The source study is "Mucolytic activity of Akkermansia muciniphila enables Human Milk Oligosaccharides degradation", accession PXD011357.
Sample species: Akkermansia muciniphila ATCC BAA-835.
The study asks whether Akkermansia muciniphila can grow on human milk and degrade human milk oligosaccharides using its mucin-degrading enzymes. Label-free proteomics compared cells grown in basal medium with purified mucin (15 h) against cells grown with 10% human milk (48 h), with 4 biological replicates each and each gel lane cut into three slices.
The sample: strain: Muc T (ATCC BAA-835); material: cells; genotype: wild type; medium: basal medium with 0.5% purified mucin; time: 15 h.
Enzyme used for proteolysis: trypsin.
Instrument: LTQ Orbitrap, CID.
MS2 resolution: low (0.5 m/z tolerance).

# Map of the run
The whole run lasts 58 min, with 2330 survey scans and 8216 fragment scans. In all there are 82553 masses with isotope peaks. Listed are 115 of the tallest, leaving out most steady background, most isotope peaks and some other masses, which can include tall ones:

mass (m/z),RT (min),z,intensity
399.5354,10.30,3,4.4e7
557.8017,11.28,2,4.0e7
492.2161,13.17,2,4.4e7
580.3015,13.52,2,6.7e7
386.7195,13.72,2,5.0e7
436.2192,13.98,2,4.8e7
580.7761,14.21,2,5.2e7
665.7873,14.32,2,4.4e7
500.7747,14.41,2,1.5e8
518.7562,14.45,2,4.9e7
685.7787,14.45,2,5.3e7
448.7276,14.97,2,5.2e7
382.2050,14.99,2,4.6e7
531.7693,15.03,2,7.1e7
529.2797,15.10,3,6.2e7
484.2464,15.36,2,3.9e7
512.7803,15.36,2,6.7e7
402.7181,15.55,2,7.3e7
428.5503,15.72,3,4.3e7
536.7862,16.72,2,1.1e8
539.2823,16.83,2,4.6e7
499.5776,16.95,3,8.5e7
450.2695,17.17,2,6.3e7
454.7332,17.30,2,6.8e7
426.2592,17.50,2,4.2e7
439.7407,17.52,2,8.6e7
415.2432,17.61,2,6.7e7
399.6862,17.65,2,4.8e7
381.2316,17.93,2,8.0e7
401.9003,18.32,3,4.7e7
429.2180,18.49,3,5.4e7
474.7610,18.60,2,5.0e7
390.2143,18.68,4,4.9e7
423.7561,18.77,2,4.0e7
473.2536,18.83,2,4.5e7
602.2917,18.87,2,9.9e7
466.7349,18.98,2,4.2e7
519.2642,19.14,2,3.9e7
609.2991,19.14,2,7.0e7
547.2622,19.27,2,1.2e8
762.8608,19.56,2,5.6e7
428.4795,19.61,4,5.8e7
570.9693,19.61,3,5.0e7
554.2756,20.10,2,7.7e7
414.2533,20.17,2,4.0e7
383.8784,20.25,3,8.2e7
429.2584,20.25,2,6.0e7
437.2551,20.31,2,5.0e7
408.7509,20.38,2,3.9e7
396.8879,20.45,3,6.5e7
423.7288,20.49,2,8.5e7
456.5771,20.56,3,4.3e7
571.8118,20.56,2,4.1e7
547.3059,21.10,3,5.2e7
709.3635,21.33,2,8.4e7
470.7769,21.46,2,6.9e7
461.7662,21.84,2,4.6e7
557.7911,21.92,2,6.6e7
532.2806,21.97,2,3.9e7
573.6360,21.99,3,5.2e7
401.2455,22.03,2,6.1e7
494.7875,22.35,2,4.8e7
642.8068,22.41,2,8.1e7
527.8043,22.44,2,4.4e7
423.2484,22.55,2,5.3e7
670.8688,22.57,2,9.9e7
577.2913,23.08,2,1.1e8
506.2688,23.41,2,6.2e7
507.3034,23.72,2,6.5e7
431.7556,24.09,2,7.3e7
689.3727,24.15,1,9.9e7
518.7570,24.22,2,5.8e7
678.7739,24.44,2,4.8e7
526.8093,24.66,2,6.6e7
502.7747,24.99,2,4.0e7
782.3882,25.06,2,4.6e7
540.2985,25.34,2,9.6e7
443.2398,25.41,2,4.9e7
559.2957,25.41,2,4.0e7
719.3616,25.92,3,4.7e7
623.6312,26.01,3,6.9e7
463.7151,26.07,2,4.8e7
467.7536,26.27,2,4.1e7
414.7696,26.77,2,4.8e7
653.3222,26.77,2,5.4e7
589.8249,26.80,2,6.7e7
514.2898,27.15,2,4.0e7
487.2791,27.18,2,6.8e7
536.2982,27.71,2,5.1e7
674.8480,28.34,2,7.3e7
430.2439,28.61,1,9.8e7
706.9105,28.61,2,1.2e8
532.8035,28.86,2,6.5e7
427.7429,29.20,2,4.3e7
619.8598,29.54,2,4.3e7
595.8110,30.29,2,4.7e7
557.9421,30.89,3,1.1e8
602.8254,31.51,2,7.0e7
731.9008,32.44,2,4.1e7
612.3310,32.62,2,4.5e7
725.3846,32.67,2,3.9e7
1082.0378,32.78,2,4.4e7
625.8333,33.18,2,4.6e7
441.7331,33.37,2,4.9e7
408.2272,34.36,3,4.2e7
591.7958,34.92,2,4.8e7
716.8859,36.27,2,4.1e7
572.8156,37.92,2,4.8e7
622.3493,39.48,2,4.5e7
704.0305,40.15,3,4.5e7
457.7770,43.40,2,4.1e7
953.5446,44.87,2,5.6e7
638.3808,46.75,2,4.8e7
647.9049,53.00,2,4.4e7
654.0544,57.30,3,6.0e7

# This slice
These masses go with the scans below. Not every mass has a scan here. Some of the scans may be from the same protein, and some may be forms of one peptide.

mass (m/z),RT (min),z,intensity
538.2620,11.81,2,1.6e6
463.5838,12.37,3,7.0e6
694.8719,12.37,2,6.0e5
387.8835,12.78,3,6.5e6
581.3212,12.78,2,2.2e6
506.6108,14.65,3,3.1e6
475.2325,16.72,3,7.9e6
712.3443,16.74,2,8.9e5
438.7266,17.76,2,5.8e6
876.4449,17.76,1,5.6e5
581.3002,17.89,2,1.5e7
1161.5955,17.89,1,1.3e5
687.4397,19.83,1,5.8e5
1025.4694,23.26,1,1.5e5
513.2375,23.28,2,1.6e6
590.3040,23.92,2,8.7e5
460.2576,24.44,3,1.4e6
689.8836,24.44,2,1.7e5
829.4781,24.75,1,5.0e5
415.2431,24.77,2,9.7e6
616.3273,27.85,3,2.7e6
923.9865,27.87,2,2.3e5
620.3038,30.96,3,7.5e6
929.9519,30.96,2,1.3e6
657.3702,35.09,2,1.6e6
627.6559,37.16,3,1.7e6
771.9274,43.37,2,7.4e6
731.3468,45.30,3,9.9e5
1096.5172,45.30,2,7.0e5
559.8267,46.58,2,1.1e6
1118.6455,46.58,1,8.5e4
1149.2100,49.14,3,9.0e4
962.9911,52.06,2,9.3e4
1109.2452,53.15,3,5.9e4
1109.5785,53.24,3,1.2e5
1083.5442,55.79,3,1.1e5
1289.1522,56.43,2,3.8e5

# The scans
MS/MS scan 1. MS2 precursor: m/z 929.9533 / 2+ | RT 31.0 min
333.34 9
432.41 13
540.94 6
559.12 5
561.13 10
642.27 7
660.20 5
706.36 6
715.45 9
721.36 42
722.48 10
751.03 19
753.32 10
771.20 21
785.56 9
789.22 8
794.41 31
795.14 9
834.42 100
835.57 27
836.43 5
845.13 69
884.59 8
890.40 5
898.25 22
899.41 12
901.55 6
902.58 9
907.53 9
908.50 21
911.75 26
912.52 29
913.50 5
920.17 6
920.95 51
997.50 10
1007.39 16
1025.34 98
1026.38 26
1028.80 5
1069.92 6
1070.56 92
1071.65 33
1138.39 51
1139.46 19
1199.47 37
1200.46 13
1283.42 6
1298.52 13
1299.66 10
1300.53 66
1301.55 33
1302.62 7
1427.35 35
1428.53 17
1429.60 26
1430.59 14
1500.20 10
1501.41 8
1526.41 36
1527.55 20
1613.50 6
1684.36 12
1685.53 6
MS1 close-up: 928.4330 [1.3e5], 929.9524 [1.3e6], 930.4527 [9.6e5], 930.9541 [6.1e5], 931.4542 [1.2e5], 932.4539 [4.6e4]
Assigned peaks:
y7	834.42
b10	1025.34
y9	1070.56
y15^2	845.13
y11	1300.53
precursor-18^2	920.95
b11	1138.39
y6	721.36
y10	1199.47
b14	1526.41
b13	1427.35
y9 isotope	1071.65
y11 isotope	1301.55
y14^2	794.41
y7 isotope	835.57
b10 isotope	1026.38
y12	1429.60
a9	898.25
b9-18	908.50
b8-18	771.20
b14 isotope	1527.55
y13^2	751.03
b11 isotope	1139.46
b13 isotope	1428.53
b10-18	1007.39
y12 isotope	1430.59
b12	1298.52
y4	432.41
y10 isotope	1200.46
y5	561.13
b12 isotope	1299.66
y6 isotope	722.48
y3	333.34
y12^2	715.45
y14-18^2	785.56
b8	789.22
b7-18	642.27
b6-18	540.94
b15	1613.50
y12-18^2	706.36
y16^2	901.55
y11-17	1283.42
b7	660.20
b6	559.12
Likeliest peptide: GLTSAETEHVLC[Carbamidomethyl]EVSAR - high, 99%
Protein: Non-specific serine/threonine protein kinase (Amuc_1769, B2UMN1)

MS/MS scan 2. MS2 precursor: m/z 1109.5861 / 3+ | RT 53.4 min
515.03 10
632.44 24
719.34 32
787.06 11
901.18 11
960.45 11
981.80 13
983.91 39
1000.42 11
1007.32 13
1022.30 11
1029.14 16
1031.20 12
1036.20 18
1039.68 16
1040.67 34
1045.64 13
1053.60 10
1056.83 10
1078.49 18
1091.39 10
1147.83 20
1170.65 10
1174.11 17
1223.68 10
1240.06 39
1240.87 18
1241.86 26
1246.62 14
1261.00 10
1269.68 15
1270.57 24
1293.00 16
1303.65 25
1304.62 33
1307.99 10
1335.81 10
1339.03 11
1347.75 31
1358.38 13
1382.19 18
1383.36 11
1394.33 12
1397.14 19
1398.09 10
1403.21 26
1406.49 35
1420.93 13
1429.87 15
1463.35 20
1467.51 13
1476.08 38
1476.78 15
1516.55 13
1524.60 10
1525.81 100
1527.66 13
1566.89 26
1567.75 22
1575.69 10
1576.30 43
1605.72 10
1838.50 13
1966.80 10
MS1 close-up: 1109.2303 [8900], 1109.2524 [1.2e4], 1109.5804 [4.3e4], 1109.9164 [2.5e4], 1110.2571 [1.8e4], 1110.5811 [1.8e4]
Assigned peaks:
b32^2	1525.81
b33^2	1576.30
b27^2	1240.06
b22^2	983.91
b31^2	1476.08
y29^2	1406.49
b23^2	1040.67
b28^2	1304.62
y6	719.34
b29^2	1347.75
b30-18^2	1403.21
y25^2	1241.86
y5	632.44
y26^2	1270.57
y21^2	1078.49
y20^2	1029.14
b14	1269.68
y11	1246.62
b31-18^2	1467.51
y8	960.45
b22	1966.80
b13	1170.65
Likeliest peptide: GAC[Carbamidomethyl]IIGQSGGPTAVINASALGAIQSALQSEQVTR selected as M+1 - fairly high, 90%
Protein: Pyrophosphate--fructose 6-phosphate 1-phosphotransferase (pfp, B2UM45)

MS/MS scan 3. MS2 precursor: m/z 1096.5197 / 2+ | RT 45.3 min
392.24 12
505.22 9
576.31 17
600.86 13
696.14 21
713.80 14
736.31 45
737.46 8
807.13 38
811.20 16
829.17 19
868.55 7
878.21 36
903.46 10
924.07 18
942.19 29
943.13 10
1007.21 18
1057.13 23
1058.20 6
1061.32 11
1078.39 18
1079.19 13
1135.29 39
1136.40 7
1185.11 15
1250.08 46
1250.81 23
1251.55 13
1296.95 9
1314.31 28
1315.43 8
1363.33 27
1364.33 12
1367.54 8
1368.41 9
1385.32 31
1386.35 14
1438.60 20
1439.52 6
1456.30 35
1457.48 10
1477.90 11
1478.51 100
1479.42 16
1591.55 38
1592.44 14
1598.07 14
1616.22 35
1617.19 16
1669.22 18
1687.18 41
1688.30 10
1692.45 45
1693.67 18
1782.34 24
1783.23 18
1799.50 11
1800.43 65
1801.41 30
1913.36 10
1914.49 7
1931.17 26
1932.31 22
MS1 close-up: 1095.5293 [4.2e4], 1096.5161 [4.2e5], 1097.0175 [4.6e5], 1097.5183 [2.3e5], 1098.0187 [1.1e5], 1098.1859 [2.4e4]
Assigned peaks:
y13	1478.51
b17	1800.43
y11	1250.08
y15	1692.45
y6	736.31
y10	1135.29
y7	807.13
y14	1591.55
y8	878.21
b14	1456.30
b15	1616.22
b13	1385.32
b17 isotope	1801.41
b9	942.19
b12	1314.31
y12	1363.33
b10	1057.13
b7-18	696.14
b8	829.17
y9	1007.21
b9-18	924.07
b8-18	811.20
b15 isotope	1617.19
y13 isotope	1479.42
b11	1185.11
y14 isotope	1592.44
b13 isotope	1386.35
b6	600.86
y12 isotope	1364.33
y16^2	903.46
b9 isotope	943.13
b14 isotope	1457.48
y4	505.22
b13-17	1368.41
b12 isotope	1315.43
y6 isotope	737.46
y10 isotope	1136.40
b10 isotope	1058.20
Likeliest peptide: AEDALTLDLDQEAAC[Carbamidomethyl]ALMNK - high, 99%
Protein: Non-specific serine/threonine protein kinase (Amuc_1769, B2UMN1)

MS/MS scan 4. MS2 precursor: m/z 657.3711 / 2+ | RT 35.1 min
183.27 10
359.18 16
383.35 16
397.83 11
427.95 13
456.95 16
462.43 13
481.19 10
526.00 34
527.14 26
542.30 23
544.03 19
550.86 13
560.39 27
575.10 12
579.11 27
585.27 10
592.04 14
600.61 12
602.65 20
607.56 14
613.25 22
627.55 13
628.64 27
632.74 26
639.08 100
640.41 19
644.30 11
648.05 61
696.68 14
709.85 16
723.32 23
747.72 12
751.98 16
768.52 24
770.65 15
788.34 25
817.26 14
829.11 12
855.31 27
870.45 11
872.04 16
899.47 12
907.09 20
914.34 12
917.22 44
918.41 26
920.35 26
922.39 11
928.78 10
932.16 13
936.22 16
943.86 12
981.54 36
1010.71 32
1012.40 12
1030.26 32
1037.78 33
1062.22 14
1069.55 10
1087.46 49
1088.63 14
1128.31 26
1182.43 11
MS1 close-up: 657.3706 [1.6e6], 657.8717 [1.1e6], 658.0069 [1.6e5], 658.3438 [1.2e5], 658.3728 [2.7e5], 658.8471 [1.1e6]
Assigned peaks:
precursor-18^2	648.05
y10	1087.46
y8	917.22
b5	526.00
y9	1030.26
y5	560.39
y8 isotope	918.41
y7	788.34
y10 isotope	1088.63
y9-18	1012.40
b9-17	922.39
Likeliest peptide: LIGLEEVANVEK - high, 99%
Protein: Pyrophosphate--fructose 6-phosphate 1-phosphotransferase (pfp, B2UM45)

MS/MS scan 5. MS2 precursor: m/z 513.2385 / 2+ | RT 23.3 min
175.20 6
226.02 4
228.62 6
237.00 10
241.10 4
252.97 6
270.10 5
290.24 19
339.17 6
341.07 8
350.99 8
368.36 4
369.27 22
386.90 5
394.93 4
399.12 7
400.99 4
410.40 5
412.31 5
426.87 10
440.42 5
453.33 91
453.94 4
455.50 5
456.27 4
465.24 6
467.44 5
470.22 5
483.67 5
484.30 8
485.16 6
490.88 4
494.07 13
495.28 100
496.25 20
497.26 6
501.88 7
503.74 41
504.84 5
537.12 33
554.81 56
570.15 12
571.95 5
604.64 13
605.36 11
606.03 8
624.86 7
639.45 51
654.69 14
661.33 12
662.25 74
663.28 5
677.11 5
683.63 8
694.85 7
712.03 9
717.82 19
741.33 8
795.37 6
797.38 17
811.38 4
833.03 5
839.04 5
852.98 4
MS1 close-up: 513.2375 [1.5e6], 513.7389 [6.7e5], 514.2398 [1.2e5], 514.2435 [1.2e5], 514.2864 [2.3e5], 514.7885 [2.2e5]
Assigned peaks:
y3	453.33
y4	639.45
precursor-18^2	503.74
b4-18	369.27
y2	290.24
y6	797.38
y1	175.20
Likeliest peptide: EVGTWYDR - fairly high, 95%
Protein: Non-specific serine/threonine protein kinase (Amuc_1769, B2UMN1)

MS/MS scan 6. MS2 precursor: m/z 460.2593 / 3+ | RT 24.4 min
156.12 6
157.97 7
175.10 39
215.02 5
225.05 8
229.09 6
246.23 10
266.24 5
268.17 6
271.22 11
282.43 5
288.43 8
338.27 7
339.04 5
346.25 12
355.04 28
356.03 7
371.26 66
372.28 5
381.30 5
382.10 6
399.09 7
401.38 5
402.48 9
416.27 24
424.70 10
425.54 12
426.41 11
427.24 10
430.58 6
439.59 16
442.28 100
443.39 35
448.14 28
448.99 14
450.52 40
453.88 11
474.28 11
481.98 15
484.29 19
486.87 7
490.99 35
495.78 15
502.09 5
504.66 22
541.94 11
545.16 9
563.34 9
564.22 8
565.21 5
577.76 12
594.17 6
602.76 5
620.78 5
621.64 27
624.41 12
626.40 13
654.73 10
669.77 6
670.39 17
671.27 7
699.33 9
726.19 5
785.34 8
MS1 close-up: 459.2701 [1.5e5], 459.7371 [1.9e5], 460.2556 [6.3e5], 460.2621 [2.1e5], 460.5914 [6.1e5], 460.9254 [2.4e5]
Assigned peaks:
y3	371.26
y1	175.10
b6^2	355.04
y10^2	621.64
b8^2	504.66
y4	484.29
y5	670.39
b8-18^2	495.78
y9^2	577.76
b6-18^2	346.25
b10^3	402.48
y6	785.34
b2	225.05
y5 isotope	671.27
b3	338.27
y3 isotope	372.28
b10^2	602.76
Likeliest peptide: HSLKQDWIPVR - high, 99%
Protein: Non-specific serine/threonine protein kinase (Amuc_1769, B2UMN1)

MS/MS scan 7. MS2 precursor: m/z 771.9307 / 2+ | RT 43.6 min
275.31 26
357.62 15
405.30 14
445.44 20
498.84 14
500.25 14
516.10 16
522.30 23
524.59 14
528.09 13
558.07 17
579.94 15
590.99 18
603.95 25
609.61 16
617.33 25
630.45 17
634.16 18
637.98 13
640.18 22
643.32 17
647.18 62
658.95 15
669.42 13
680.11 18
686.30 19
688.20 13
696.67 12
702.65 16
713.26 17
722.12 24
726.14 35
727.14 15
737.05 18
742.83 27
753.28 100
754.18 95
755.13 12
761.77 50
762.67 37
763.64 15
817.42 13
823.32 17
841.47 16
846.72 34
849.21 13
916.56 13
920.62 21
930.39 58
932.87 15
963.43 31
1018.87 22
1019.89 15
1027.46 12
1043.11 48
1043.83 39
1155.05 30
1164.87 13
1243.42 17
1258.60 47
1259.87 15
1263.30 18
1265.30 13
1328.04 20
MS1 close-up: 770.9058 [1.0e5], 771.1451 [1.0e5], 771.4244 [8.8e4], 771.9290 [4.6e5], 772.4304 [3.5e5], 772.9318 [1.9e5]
Assigned peaks:
y8	930.39
y9	1043.11
b6	726.14
y9^2	522.30
b7-18	823.32
y11	1243.42
y4	516.10
b7	841.47
b6 isotope	727.14
b4	500.25
y7	817.42
b9	1027.46
Likeliest peptide: WLTVILDEGQQIK - high, 98%
Protein: Non-specific serine/threonine protein kinase (Amuc_1769, B2UMN1)

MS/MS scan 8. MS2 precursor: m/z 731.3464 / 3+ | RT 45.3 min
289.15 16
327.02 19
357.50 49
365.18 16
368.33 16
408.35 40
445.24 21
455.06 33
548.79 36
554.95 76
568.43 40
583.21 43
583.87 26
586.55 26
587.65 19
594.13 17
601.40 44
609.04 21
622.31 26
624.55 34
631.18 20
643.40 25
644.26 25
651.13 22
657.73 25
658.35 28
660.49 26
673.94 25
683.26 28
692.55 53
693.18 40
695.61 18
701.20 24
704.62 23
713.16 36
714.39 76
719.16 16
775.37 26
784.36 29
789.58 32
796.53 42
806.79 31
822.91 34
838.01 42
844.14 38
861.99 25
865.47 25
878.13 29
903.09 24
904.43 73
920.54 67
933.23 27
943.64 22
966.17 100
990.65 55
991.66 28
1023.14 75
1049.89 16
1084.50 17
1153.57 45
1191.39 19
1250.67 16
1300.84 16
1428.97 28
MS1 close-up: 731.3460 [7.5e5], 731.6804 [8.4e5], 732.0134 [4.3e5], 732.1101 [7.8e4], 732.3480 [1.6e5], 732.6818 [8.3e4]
Assigned peaks:
b7	714.39
b6	601.40
b6-18	583.21
y14^2	796.53
b13^2	693.18
y10^2	568.43
b16^2	844.14
b12^2	657.73
y11	1250.67
Likeliest peptide: AEDALTLDLDQEAAC[Carbamidomethyl]ALMNK - fairly high, 90%
Protein: Non-specific serine/threonine protein kinase (Amuc_1769, B2UMN1)

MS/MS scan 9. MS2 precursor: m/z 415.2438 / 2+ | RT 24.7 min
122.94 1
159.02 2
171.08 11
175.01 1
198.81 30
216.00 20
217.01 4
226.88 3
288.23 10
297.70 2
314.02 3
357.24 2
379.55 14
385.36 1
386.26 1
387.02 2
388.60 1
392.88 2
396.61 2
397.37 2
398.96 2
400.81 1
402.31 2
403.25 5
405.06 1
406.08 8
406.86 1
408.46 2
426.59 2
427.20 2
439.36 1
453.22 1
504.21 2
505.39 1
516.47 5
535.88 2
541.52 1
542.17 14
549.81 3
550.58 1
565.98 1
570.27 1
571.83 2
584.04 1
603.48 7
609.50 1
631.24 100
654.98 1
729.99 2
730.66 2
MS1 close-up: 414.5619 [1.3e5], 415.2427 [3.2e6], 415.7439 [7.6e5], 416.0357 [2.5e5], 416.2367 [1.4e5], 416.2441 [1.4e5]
Assigned peaks:
y5	631.24
b2	198.81
b5	542.17
a2	171.08
y2	288.23
precursor-18^2	406.08
y3	403.25
b3	314.02
Likeliest peptide: VVDIDLR - high, 99%
Protein: Non-specific serine/threonine protein kinase (Amuc_1769, B2UMN1)

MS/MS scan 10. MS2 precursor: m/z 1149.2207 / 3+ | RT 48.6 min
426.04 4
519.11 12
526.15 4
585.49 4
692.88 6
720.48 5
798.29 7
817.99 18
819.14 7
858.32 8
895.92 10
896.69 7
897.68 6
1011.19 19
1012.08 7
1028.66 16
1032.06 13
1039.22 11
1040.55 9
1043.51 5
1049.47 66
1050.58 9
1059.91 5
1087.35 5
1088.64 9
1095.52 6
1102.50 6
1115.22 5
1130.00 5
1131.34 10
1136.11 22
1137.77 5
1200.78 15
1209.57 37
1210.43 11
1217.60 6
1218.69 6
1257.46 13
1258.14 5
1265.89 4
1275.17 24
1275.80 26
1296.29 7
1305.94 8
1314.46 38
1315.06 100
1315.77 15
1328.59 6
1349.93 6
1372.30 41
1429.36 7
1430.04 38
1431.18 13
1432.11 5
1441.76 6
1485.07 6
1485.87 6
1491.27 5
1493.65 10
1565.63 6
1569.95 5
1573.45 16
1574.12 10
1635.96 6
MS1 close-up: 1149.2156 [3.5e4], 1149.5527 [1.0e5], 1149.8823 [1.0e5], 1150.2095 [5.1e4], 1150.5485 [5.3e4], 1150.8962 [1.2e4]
Assigned peaks:
y24^2	1315.06
y28^3	1049.47
y25^2	1372.30
y26^2	1430.04
y22^2	1209.57
y21-18^2	1136.11
b8-17	1011.19
b6	817.99
y28^2	1573.45
y22-18^2 or y22-17^2	1200.78
b23-18^2	1315.77
y12	1257.46
y19^2	1039.22
y27^2	1493.65
y24-18^2 or y24-17^2	1305.94
b8-17 isotope	1012.08
y7	798.29
b6 isotope	819.14
y13	1328.59
y14	1441.76
y23^2	1265.89
Likeliest peptide: WIC[Carbamidomethyl]QDDPIEPDC[Carbamidomethyl]YALQLATSTGINVSHSVR - fairly high, 90%
Protein: Non-specific serine/threonine protein kinase (Amuc_1769, B2UMN1)

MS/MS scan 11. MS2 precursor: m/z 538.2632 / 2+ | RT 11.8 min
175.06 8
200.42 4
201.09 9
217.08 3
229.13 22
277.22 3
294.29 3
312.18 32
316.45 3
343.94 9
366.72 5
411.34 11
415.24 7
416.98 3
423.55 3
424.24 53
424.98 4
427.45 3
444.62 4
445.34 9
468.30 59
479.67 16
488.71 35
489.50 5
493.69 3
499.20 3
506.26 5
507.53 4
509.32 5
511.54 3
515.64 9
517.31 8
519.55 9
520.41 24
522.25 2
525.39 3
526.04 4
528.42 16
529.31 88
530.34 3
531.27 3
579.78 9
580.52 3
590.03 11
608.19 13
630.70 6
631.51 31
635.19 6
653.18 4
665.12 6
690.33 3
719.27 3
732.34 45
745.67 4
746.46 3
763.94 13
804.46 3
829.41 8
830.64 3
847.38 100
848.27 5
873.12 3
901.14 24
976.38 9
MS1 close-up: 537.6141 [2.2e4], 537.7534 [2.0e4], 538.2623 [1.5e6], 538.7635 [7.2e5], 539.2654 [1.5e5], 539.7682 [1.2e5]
Assigned peaks:
y7	847.38
precursor-18^2	529.31
y4	468.30
y7^2	424.24
y6	732.34
y8^2	488.71
y2	312.18
y5	631.51
b8	901.14
b2	229.13
y8-18^2	479.67
b5	608.19
b5-18	590.03
y3	411.34
a2	201.09
b3	343.94
y8	976.38
b4	445.34
y7-18	829.41
y1	175.06
b6	665.12
y7 isotope	848.27
y6^2	366.72
Likeliest peptide: VEDTYGVHR - high, 99%
Protein: Non-specific serine/threonine protein kinase (Amuc_1769, B2UMN1)

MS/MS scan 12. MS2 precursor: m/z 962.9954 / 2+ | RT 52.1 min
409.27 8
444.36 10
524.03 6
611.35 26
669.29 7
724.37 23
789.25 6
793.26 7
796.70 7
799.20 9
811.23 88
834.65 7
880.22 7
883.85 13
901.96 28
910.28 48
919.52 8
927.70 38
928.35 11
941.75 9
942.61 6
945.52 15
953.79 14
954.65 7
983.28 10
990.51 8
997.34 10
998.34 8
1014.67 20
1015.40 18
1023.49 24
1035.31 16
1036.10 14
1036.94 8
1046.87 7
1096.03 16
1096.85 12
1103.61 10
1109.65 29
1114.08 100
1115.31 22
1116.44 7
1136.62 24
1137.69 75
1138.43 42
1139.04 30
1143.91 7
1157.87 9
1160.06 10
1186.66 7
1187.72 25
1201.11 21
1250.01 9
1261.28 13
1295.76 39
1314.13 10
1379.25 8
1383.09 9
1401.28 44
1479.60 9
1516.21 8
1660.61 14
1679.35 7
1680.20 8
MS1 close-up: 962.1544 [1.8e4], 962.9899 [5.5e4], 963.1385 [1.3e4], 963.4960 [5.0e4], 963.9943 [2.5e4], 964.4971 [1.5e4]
Assigned peaks:
y7	811.23
y8	910.28
y5	611.35
y10	1136.62
y9	1023.49
y6	724.37
b9	1015.40
precursor-18^2	953.79
b9-18	997.34
y13	1479.60
y3	409.27
y7-18	793.26
y4	524.03
b7	789.25
Likeliest peptide: MDAQTEILLVSLSDYAR - fairly high, 90%
Protein: Non-specific serine/threonine protein kinase (Amuc_1769, B2UMN1)

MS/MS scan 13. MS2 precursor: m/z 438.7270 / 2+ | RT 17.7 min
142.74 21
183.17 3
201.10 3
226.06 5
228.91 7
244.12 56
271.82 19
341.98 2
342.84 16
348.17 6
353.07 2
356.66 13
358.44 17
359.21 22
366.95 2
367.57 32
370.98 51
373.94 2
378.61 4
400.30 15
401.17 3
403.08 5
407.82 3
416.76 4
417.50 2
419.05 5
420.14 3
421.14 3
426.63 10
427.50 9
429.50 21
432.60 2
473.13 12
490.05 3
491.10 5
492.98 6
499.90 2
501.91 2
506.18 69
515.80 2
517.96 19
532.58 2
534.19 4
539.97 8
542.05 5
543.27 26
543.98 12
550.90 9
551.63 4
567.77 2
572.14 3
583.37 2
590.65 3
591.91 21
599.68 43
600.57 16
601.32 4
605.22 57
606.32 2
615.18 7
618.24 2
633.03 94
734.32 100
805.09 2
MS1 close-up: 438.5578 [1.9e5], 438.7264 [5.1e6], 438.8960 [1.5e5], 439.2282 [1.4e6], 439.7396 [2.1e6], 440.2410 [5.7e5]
Assigned peaks:
y6	734.32
b6	633.03
y4	506.18
y5	605.22
y2	244.12
b4	370.98
y6^2	367.57
y3	359.21
precursor-18^2	429.50
b2	142.74
b5	517.96
b3	271.82
b6-18	615.18
y2-18	226.06
y5 isotope	606.32
b4-18	353.07
y3-17	341.98
Likeliest peptide: AAEVFDPK - high, 99%
Protein: Non-specific serine/threonine protein kinase (Amuc_1769, B2UMN1)

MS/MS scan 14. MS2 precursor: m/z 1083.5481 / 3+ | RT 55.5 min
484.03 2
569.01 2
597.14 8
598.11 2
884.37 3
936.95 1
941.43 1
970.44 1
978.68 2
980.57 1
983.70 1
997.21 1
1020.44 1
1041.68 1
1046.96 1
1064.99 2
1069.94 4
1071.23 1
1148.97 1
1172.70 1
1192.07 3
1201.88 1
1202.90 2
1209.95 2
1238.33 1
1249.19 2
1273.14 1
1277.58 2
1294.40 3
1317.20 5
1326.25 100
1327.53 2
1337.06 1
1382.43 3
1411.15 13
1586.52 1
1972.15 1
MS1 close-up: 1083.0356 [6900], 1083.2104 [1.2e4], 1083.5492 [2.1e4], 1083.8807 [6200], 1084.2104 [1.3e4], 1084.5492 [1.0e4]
Assigned peaks: no assignments
Likeliest peptide: unidentified

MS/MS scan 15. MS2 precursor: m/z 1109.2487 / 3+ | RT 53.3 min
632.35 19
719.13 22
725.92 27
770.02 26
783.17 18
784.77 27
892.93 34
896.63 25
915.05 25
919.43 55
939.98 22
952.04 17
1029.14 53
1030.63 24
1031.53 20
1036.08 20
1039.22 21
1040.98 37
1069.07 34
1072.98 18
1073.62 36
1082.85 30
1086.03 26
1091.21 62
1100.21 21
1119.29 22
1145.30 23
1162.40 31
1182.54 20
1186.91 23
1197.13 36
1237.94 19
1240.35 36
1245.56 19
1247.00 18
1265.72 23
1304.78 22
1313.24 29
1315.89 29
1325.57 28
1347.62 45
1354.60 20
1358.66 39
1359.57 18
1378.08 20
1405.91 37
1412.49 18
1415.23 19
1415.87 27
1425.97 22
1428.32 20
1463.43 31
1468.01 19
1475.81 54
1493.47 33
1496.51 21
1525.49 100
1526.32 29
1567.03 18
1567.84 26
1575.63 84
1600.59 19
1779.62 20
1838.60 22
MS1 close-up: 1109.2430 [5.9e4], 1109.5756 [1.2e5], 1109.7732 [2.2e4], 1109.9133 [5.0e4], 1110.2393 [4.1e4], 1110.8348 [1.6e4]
Assigned peaks:
b32^2	1525.49
y20^2	1029.14
b29^2	1347.62
b23^2	1040.98
b27^2	1240.35
b17^2	784.77
b17	1567.84
y6	719.13
y28^2	1378.08
y5	632.35
b30^2	1412.49
Likeliest peptide: GAC[Carbamidomethyl]IIGQSGGPTAVINASALGAIQSALQSEQVTR - fairly high, 90%
Protein: Pyrophosphate--fructose 6-phosphate 1-phosphotransferase (pfp, B2UM45)

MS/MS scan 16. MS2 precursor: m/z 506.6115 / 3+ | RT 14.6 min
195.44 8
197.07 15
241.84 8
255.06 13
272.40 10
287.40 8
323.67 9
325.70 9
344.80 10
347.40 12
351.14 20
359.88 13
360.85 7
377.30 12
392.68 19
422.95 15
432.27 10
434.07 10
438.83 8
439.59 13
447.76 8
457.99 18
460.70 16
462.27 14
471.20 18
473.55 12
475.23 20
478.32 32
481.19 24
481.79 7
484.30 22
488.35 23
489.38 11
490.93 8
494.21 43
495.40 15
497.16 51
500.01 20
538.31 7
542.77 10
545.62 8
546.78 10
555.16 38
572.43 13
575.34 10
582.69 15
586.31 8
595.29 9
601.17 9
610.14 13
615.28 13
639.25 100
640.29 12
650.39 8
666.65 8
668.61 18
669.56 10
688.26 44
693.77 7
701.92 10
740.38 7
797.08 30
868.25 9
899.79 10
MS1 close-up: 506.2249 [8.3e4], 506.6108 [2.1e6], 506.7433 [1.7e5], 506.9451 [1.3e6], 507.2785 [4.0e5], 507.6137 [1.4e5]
Assigned peaks:
y11^2	639.25
y4	497.16
b10^2	575.34
y10^2	595.29
y9^2	545.62
y10-18^2	586.31
y12-18^2	693.77
Likeliest peptide: IQSVNERPPQPPR - fairly high, 95%
Protein: Non-specific serine/threonine protein kinase (Amuc_1769, B2UMN1)

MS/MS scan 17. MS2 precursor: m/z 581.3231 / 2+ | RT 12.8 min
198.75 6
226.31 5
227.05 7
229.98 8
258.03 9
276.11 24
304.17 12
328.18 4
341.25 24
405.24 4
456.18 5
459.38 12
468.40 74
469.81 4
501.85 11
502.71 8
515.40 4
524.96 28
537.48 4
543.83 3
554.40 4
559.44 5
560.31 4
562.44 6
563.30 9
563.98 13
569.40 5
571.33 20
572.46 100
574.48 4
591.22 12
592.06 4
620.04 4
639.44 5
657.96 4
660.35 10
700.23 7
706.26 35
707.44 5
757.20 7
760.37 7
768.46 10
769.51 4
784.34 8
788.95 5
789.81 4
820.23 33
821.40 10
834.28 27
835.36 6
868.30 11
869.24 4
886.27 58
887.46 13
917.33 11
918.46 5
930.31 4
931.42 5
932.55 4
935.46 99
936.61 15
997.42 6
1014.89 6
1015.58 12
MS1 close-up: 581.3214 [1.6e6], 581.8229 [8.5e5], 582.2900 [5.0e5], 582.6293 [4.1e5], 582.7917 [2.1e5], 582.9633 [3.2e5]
Assigned peaks:
precursor-18^2	572.46
y8	935.46
y8^2	468.40
b8	886.27
y6	706.26
y9^2	524.96
y7	834.28
y2	276.11
b5	571.33
y8 isotope	936.61
b8 isotope	887.46
b9	1015.58
y5	591.22
y8-18^2	459.38
y8-18	917.33
y2-18	258.03
b2	227.05
b9-18	997.42
y7 isotope	835.36
y6 isotope	707.44
b4	456.18
y3	405.24
y5 isotope	592.06
b3	328.18
Likeliest peptide: LLTKDSVEEK - high, 99%
Protein: Non-specific serine/threonine protein kinase (Amuc_1769, B2UMN1)

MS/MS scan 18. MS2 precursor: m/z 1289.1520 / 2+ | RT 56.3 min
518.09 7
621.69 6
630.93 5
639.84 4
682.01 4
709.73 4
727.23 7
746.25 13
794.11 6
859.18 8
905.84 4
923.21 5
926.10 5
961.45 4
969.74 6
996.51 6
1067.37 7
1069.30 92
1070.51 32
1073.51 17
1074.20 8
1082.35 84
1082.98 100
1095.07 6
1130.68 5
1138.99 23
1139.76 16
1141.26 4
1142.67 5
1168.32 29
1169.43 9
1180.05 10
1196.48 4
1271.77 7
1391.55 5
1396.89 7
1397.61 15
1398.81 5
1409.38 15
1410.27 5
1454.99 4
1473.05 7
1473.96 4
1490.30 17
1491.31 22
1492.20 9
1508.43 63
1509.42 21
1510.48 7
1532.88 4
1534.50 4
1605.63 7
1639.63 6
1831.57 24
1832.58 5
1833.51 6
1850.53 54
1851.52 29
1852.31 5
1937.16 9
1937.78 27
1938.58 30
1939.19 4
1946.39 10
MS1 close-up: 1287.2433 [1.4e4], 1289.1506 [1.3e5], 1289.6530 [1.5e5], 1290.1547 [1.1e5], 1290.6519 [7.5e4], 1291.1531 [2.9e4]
Assigned peaks:
y19^2	1082.98
y9	1069.30
b14	1508.43
y16	1850.53
y10	1168.32
y16 isotope	1851.52
y17	1937.78
b17	1831.57
y20^2	1138.99
b14-17	1491.31
b14 isotope	1509.42
y19-18^2	1073.51
b14-18	1490.30
y12	1397.61
b13	1409.38
y6	746.25
b11	1180.05
b14-17 isotope	1492.20
y10 isotope	1169.43
y7	859.18
b10	1067.37
b7	727.23
y4	518.09
b15	1605.63
y14	1639.63
b13 isotope	1410.27
y12 isotope	1398.81
y5	630.93
b13-18	1391.55
y21^2	1196.48
b6	639.84
Likeliest peptide: GQDLPESPNELNDVPLLDILEEK - high, 99%
Protein: Non-specific serine/threonine protein kinase (Amuc_1769, B2UMN1)

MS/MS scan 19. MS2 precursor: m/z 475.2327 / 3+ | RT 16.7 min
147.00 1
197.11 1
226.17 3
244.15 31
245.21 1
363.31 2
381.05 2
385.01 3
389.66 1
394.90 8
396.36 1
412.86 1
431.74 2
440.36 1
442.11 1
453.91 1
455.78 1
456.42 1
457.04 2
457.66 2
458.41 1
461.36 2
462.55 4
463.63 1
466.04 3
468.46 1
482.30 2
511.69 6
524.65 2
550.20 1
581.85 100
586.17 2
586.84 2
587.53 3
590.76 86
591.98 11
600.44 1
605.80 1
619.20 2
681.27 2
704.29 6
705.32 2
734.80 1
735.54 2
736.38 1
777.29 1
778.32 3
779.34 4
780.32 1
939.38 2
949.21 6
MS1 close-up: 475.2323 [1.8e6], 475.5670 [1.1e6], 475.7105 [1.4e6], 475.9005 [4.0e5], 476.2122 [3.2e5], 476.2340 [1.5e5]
Assigned peaks:
b10-18^2	581.85
b10^2	590.76
y2	244.15
y9^2	511.69
b6-17	779.34
y2-18	226.17
b3-17	385.01
b6-18	778.32
b5-18	681.27
b6-17 isotope	780.32
Likeliest peptide: QIC[Carbamidomethyl]C[Carbamidomethyl]HPGLVDPK - high, 99%
Protein: Non-specific serine/threonine protein kinase (Amuc_1769, B2UMN1)

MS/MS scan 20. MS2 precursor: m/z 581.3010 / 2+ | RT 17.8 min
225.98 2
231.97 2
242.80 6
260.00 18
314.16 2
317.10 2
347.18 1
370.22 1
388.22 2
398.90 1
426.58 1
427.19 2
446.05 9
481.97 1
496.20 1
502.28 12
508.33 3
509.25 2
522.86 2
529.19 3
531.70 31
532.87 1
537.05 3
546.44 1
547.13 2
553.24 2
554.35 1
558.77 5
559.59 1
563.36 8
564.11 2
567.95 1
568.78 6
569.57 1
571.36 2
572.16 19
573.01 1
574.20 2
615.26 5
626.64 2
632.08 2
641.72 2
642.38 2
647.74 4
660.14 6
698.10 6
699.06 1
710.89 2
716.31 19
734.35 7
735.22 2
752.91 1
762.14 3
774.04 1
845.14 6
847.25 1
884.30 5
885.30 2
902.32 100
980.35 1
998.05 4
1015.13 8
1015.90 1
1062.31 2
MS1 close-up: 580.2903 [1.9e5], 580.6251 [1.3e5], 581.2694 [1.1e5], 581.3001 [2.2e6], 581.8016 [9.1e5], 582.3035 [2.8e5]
Assigned peaks:
y8 or b8	902.32
y9^2	531.70
precursor-18^2	572.16
y6	716.31
b2 or y2	260.00
y4	502.28
b4	446.05
b6	660.14
y5	615.26
b5-18	529.19
a2	231.97
Likeliest peptide: VC[Carbamidomethyl]GETLNQIK - high, 99%
Protein: Non-specific serine/threonine protein kinase (Amuc_1769, B2UMN1)

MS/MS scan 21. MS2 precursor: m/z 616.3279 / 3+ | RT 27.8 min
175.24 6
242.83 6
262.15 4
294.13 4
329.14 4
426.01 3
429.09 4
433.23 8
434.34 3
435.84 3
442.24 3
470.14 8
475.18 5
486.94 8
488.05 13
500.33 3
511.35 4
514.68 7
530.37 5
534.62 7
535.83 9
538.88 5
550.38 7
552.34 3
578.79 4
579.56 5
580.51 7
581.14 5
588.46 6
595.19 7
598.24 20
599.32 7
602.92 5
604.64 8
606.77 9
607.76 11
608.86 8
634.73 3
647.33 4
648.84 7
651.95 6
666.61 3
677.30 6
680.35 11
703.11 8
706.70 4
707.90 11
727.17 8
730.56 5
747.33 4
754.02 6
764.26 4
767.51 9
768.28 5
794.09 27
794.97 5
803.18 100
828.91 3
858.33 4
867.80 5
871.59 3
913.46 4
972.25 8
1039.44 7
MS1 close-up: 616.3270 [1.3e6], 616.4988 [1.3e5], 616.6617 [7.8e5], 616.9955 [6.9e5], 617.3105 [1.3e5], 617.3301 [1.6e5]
Assigned peaks:
y14^2	803.18
y14-18^2	794.09
b12^2	707.90
y14^3	535.83
y13^2	767.51
y4	433.23
y12^2	703.11
y6	647.33
Likeliest peptide: LEAENRPLNYLTGQTK - fairly high, 90%
Protein: Non-specific serine/threonine protein kinase (Amuc_1769, B2UMN1)

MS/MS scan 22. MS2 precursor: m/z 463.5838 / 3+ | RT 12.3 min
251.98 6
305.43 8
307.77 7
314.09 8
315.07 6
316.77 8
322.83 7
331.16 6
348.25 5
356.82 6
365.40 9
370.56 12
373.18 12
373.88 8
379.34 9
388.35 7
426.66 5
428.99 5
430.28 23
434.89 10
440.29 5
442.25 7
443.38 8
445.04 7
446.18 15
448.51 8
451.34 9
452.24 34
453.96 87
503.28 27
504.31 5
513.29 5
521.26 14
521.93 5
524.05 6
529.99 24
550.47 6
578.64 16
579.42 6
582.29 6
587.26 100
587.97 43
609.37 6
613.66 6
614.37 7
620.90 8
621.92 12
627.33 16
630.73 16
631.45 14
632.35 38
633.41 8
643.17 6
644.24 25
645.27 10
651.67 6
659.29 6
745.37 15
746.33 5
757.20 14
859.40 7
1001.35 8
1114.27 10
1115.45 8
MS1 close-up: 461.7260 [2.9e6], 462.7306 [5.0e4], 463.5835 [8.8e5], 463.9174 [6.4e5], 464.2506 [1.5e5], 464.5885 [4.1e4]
Assigned peaks:
y10^2	587.26
y5	632.35
y4	503.28
b6	644.24
y9^2 or b5	529.99
y7^2	430.28
y6	745.37
b7	757.20
b11^2	621.92
y6^2	373.18
b10	1114.27
b6 isotope	645.27
b8-18^2 or y11^3	434.89
b7^2	379.34
b9	1001.35
y5^2	316.77
y5 isotope	633.41
b10 isotope	1115.45
y3	388.35
b6^2	322.83
y7	859.40
y5-18	614.37
b3	331.16
y6 isotope	746.33
y4 isotope	504.31
Likeliest peptide: SKDQANLEDIKK - high, 99%
Protein: Non-specific serine/threonine protein kinase (Amuc_1769, B2UMN1)

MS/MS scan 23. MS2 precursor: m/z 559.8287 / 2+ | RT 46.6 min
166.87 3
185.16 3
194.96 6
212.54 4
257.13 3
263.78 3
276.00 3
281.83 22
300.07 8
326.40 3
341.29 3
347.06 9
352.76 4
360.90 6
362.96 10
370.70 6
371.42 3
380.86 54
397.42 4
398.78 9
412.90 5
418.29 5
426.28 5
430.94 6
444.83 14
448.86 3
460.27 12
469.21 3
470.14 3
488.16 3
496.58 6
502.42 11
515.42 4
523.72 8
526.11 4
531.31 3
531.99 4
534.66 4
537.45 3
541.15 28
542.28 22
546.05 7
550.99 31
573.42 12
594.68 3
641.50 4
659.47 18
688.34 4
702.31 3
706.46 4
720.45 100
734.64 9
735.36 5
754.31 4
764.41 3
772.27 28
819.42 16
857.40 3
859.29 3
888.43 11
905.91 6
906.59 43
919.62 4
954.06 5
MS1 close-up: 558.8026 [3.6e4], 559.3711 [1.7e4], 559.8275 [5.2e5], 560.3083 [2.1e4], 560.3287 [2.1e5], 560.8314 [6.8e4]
Assigned peaks:
y6	720.45
y8	906.59
precursor-18^2	550.99
b7	772.27
b6	659.47
y7	819.42
y8-18^2	444.83
y5	573.42
y4	460.27
y8-18	888.43
y9^2	502.42
y3	347.06
b3	300.07
b2-18	194.96
b7-18	754.31
a2	185.16
b8	859.29
Likeliest peptide: DPSVFLLSLK - high, 99%
Protein: Non-specific serine/threonine protein kinase (Amuc_1769, B2UMN1)

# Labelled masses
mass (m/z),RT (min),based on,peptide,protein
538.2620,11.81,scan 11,VEDTYGVHR,Non-specific serine/threonine protein kinase (B2UMN1)
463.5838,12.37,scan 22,SKDQANLEDIKK,Non-specific serine/threonine protein kinase (B2UMN1)
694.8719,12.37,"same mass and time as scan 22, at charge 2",SKDQANLEDIKK,Non-specific serine/threonine protein kinase (B2UMN1)
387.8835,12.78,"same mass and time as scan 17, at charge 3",LLTKDSVEEK,Non-specific serine/threonine protein kinase (B2UMN1)
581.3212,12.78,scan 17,LLTKDSVEEK,Non-specific serine/threonine protein kinase (B2UMN1)
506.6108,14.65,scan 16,IQSVNERPPQPPR,Non-specific serine/threonine protein kinase (B2UMN1)
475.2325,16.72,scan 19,QIC[Carbamidomethyl]C[Carbamidomethyl]HPGLVDPK,Non-specific serine/threonine protein kinase (B2UMN1)
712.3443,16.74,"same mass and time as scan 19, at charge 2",QIC[Carbamidomethyl]C[Carbamidomethyl]HPGLVDPK,Non-specific serine/threonine protein kinase (B2UMN1)
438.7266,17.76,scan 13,AAEVFDPK,Non-specific serine/threonine protein kinase (B2UMN1)
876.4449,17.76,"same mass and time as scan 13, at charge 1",AAEVFDPK,Non-specific serine/threonine protein kinase (B2UMN1)
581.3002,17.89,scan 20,VC[Carbamidomethyl]GETLNQIK,Non-specific serine/threonine protein kinase (B2UMN1)
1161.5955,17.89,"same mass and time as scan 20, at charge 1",VC[Carbamidomethyl]GETLNQIK,Non-specific serine/threonine protein kinase (B2UMN1)
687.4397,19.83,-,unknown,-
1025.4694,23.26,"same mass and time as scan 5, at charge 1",EVGTWYDR,Non-specific serine/threonine protein kinase (B2UMN1)
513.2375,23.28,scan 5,EVGTWYDR,Non-specific serine/threonine protein kinase (B2UMN1)
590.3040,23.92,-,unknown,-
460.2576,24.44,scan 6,HSLKQDWIPVR,Non-specific serine/threonine protein kinase (B2UMN1)
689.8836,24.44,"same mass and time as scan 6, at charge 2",HSLKQDWIPVR,Non-specific serine/threonine protein kinase (B2UMN1)
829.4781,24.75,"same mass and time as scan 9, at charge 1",VVDIDLR,Non-specific serine/threonine protein kinase (B2UMN1)
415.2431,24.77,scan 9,VVDIDLR,Non-specific serine/threonine protein kinase (B2UMN1)
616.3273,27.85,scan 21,LEAENRPLNYLTGQTK,Non-specific serine/threonine protein kinase (B2UMN1)
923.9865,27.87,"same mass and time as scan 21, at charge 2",LEAENRPLNYLTGQTK,Non-specific serine/threonine protein kinase (B2UMN1)
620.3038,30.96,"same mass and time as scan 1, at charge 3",GLTSAETEHVLC[Carbamidomethyl]EVSAR,Non-specific serine/threonine protein kinase (B2UMN1)
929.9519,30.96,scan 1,GLTSAETEHVLC[Carbamidomethyl]EVSAR,Non-specific serine/threonine protein kinase (B2UMN1)
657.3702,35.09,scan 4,LIGLEEVANVEK,pfp
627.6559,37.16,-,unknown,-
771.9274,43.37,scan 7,WLTVILDEGQQIK,Non-specific serine/threonine protein kinase (B2UMN1)
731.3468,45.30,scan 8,AEDALTLDLDQEAAC[Carbamidomethyl]ALMNK,Non-specific serine/threonine protein kinase (B2UMN1)
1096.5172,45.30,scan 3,AEDALTLDLDQEAAC[Carbamidomethyl]ALMNK,Non-specific serine/threonine protein kinase (B2UMN1)
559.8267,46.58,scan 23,DPSVFLLSLK,Non-specific serine/threonine protein kinase (B2UMN1)
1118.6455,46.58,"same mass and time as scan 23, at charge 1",DPSVFLLSLK,Non-specific serine/threonine protein kinase (B2UMN1)
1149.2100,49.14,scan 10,WIC[Carbamidomethyl]QDDPIEPDC[Carbamidomethyl]YALQLATSTGINVSHSVR,Non-specific serine/threonine protein kinase (B2UMN1)
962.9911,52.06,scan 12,MDAQTEILLVSLSDYAR,Non-specific serine/threonine protein kinase (B2UMN1)
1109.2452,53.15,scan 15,GAC[Carbamidomethyl]IIGQSGGPTAVINASALGAIQSALQSEQVTR,pfp
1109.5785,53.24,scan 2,GAC[Carbamidomethyl]IIGQSGGPTAVINASALGAIQSALQSEQVTR selected as M+1,pfp
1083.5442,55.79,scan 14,unknown,-
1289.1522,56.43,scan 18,GQDLPESPNELNDVPLLDILEEK,Non-specific serine/threonine protein kinase (B2UMN1)

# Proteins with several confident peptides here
- Scans 1, 3, 5, 6, 7, 8, 9, 10, 11, 12, 13, 16, 17, 18, 19, 20, 21, 22 and 23: 18 peptides of Non-specific serine/threonine protein kinase (Amuc_1769, B2UMN1). These scans cover residues 49-57, 94-116, 218-238, 258-268, 287-323, 351-380, 443-449, 459-475, 665-672, 791-802, 816-838, 981-992, 1035-1050, 1064-1073 and 1120-1129 of its 1171 residues.
- Scans 2, 4 and 15: 2 peptides of Pyrophosphate--fructose 6-phosphate 1-phosphotransferase (pfp, B2UM45). These scans cover residues 6-39 and 349-360 of its 414 residues.